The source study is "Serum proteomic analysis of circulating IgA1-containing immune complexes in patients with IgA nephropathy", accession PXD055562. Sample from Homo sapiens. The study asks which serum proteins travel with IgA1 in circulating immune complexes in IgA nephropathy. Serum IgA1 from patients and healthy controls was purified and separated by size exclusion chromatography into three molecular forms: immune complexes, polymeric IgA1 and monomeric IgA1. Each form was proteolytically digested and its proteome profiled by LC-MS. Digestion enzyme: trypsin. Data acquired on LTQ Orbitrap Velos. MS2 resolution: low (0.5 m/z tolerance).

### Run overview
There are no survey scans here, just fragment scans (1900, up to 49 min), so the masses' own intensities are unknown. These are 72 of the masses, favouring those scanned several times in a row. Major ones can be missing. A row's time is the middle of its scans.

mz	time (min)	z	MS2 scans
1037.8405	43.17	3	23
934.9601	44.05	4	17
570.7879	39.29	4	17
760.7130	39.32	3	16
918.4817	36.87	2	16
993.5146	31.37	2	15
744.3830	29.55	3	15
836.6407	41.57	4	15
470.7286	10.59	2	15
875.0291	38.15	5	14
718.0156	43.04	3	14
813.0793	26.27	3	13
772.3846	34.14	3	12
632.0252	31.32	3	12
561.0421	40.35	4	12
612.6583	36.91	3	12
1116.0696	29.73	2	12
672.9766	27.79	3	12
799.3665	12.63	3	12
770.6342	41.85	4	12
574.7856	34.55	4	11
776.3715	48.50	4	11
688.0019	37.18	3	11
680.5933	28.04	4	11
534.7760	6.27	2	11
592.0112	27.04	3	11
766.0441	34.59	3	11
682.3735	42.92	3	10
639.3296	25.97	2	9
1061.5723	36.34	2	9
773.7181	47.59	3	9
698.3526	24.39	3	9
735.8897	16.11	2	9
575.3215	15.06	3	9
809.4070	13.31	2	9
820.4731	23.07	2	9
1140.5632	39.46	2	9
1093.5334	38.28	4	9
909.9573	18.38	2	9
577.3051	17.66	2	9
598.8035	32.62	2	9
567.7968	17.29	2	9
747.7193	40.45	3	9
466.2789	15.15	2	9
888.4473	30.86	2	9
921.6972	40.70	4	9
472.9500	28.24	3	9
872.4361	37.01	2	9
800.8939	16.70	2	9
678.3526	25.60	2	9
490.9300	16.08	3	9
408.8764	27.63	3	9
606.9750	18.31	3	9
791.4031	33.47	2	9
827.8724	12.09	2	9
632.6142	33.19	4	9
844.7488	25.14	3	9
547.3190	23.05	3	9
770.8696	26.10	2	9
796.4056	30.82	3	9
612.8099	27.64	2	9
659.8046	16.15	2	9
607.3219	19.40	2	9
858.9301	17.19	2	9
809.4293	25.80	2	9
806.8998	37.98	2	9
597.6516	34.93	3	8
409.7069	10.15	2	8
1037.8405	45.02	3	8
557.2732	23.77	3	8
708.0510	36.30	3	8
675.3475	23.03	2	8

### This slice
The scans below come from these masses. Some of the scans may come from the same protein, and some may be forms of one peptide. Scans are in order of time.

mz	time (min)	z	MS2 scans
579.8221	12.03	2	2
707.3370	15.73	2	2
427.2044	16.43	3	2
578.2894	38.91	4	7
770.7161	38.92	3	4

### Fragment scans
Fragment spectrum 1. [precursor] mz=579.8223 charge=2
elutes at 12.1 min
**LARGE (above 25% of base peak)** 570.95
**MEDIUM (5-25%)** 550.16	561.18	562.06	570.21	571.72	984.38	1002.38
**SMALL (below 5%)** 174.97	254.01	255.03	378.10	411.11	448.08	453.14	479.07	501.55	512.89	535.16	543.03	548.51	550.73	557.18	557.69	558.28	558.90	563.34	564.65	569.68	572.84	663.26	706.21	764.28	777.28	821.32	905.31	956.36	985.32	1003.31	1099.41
Explained peaks: 255.03 y2-NH3 | 561.18 b5-H2O | 570.95 p-H2O 2+ | 984.38 b10 | 985.32 b10 13C | 1002.38 y10 | 1003.31 y10 13C
Proposed peptide: RPPDLGGPPPR (confidence 40%)
From: Disco-interacting protein 2 homolog A (DIP2A, Q14689), if the peptide is right

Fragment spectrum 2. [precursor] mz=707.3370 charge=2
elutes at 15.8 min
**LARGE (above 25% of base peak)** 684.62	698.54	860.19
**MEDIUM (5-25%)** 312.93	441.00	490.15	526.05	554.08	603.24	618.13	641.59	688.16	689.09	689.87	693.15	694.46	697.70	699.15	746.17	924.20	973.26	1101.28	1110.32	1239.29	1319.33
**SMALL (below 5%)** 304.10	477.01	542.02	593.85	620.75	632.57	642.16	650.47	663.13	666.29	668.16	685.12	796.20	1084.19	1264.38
Explained peaks: 304.10 b2 | 526.05 a4 | 554.08 b4 | 618.13 y5 | 698.54 p-H2O 2+ | 699.15 p-NH3 2+ | 796.20 b6 | 860.19 y7 | 1110.32 y9 | 1239.29 b10
Proposed peptide: [Acetyl]-M[Oxidation]NYSEIESKVR (confidence 85%)
From: Clathrin interactor 1 (CLINT1, Q14677)

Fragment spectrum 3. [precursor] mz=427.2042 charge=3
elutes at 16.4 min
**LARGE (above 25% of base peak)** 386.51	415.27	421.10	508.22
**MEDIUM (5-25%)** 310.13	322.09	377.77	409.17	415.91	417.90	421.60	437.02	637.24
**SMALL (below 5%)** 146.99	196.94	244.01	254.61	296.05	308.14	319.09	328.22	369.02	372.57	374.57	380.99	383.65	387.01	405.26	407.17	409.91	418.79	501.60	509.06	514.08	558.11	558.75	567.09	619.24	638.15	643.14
Explained peaks: 322.09 b5 2+ | 386.51 b6 2+ | 409.17 b3 | 421.10 y3 | 508.22 y4 | 509.06 y4 13C | 637.24 y5 | 638.15 y5 13C | 643.14 b5
Proposed peptide: FFNHPESM[Oxidation]VR (confidence 75%)
From: Protein CLEC16A (CLEC16A, Q2KHT3), if the peptide is right

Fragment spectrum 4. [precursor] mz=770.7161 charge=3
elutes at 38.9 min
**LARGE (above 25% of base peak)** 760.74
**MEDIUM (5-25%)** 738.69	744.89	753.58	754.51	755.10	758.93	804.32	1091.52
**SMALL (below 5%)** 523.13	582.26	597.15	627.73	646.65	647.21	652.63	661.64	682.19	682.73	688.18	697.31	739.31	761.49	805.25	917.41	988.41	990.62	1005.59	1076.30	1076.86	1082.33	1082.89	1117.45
Explained peaks: 661.64 b12 2+ | 744.89 b14-H2O 2+ | 804.32 y7 | 805.25 y7 13C | 917.41 y8 | 988.41 y9 | 1091.52 y20 2+ | 1117.45 y10
Proposed peptide: KGETFSCM[Oxidation]VGHEALPLAFTQK (confidence 90%)
From: Immunoglobulin alpha-2 heavy chain (P0DOX2) (or a close relative)

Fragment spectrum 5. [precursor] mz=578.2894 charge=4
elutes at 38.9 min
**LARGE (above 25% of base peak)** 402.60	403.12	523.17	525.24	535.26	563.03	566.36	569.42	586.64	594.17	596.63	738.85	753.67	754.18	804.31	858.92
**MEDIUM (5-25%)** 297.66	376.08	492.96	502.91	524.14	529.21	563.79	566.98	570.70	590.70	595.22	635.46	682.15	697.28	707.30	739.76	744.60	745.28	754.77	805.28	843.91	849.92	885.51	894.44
Explained peaks: 297.66 y5 2+ | 376.08 y3 | 402.60 y7 2+ | 502.91 b14 3+ | 523.17 y4 | 524.14 y4 13C | 563.03 b5 | 594.17 y5 | 595.22 y5 13C | 707.30 y6 | 753.67 b14 2+ | 804.31 y7 | 805.28 y7 13C | 849.92 b16-H2O 2+ | 858.92 b16 2+ | 885.51 b17-H2O 2+ | 894.44 b17 2+
Proposed peptide: KGETFSCM[Oxidation]VGHEALPLAFTQK (confidence 90%)
From: Immunoglobulin alpha-2 heavy chain (P0DOX2) (or a close relative)

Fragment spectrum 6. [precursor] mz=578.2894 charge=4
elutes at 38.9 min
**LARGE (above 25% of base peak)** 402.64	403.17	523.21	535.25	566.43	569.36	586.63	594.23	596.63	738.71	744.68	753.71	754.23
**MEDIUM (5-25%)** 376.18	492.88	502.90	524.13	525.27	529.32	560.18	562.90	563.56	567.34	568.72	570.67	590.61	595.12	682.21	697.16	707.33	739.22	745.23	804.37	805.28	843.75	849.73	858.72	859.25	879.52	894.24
Same precursor as scan 5 and at about the same time. Recurring here: that scan's b16 2+, b17 2+, y3, y4, y5, y6, y7 and y7 2+.
Explained peaks: 376.18 y3 | 402.64 y7 2+ | 523.21 y4 | 524.13 y4 13C | 535.25 b15 3+ or a5 | 594.23 y5 | 595.12 y5 13C | 707.33 y6 | 753.71 b14 2+ | 804.37 y7 | 805.28 y7 13C | 849.73 b16-H2O 2+ | 858.72 b16 2+ | 894.24 b17 2+
Proposed peptide: KGETFSCM[Oxidation]VGHEALPLAFTQK (confidence 90%)
From: Immunoglobulin alpha-2 heavy chain (P0DOX2) (or a close relative)

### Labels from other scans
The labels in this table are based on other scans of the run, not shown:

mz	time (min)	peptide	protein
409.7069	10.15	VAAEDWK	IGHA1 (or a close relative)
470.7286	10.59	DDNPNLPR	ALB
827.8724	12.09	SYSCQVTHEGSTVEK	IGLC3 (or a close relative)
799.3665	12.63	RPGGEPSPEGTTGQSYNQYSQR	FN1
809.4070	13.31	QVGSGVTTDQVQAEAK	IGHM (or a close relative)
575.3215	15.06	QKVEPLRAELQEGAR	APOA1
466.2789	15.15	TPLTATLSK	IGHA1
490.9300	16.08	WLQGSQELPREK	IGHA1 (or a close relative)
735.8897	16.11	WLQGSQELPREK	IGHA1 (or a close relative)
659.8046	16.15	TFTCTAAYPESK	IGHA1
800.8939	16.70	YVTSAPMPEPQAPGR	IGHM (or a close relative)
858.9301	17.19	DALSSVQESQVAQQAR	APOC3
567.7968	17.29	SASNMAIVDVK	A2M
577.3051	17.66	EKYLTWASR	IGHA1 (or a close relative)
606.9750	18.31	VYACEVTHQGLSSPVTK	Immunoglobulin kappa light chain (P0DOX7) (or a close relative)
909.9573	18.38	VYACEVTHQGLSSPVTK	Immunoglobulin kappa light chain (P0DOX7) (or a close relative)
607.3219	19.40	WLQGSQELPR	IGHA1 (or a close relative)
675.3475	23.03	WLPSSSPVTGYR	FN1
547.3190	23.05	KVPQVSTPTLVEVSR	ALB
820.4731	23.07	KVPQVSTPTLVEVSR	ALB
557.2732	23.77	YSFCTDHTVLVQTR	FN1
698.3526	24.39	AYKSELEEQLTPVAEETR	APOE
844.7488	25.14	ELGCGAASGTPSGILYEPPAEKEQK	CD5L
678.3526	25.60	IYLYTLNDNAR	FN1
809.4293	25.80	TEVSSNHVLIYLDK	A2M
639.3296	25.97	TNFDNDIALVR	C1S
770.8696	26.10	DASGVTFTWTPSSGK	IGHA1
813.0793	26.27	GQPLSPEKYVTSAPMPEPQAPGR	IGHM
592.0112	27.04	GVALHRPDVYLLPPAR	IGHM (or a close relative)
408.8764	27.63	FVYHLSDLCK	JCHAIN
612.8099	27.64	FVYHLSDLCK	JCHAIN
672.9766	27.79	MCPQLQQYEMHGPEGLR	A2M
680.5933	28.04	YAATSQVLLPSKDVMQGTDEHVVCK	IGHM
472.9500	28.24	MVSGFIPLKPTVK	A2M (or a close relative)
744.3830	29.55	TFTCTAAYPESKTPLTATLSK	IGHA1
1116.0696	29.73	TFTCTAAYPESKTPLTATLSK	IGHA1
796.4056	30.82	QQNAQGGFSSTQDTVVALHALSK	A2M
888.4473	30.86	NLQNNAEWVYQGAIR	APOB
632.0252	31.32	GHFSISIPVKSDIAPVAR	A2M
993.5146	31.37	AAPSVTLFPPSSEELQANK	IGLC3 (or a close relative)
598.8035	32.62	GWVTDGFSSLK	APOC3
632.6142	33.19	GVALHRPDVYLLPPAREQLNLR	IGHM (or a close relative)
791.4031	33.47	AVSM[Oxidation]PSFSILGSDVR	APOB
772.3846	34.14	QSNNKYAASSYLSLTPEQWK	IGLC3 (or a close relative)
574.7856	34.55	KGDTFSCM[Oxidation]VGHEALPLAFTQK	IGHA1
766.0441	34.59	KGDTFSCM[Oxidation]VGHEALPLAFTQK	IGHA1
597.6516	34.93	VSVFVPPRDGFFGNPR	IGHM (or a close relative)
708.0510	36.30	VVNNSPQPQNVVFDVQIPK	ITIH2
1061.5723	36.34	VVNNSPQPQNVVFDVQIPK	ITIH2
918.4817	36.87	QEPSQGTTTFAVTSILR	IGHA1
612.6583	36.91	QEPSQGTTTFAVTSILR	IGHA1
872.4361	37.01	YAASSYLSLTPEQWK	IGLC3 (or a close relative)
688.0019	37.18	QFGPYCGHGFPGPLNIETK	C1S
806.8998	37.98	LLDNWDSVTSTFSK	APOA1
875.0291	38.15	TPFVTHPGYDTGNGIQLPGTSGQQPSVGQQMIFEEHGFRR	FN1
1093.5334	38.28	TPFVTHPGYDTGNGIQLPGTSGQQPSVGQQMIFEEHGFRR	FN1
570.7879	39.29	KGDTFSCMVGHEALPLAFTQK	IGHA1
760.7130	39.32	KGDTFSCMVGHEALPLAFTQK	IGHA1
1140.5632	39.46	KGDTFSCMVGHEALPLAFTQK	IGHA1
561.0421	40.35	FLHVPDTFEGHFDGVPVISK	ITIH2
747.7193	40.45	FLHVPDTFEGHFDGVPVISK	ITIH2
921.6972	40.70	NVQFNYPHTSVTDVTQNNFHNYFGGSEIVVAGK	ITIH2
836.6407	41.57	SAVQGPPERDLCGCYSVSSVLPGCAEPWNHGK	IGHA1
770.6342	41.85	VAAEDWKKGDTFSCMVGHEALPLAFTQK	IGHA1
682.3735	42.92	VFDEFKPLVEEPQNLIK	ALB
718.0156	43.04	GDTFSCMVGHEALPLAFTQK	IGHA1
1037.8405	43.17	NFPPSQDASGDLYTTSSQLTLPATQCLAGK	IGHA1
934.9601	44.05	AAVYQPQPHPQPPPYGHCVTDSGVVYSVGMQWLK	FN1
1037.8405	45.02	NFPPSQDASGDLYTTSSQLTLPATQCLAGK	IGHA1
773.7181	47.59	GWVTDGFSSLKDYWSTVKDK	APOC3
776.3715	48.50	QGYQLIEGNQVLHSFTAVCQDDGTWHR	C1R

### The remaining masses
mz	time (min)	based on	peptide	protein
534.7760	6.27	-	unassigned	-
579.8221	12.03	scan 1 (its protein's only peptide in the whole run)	RPPDLGGPPPR (only a guess)	DIP2A, if the peptide is right (rests on one peptide)
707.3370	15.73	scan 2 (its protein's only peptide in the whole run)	[Acetyl]-M[Oxidation]NYSEIESKVR	CLINT1 (rests on one peptide)
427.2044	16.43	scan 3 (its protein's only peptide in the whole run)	FFNHPESM[Oxidation]VR (uncertain)	CLEC16A, if the peptide is right (rests on one peptide)
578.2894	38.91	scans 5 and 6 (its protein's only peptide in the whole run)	KGETFSCM[Oxidation]VGHEALPLAFTQK	Immunoglobulin alpha-2 heavy chain (P0DOX2) (or a close relative) (rests on one peptide)
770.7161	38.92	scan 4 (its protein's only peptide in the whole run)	KGETFSCM[Oxidation]VGHEALPLAFTQK	Immunoglobulin alpha-2 heavy chain (P0DOX2) (or a close relative) (rests on one peptide)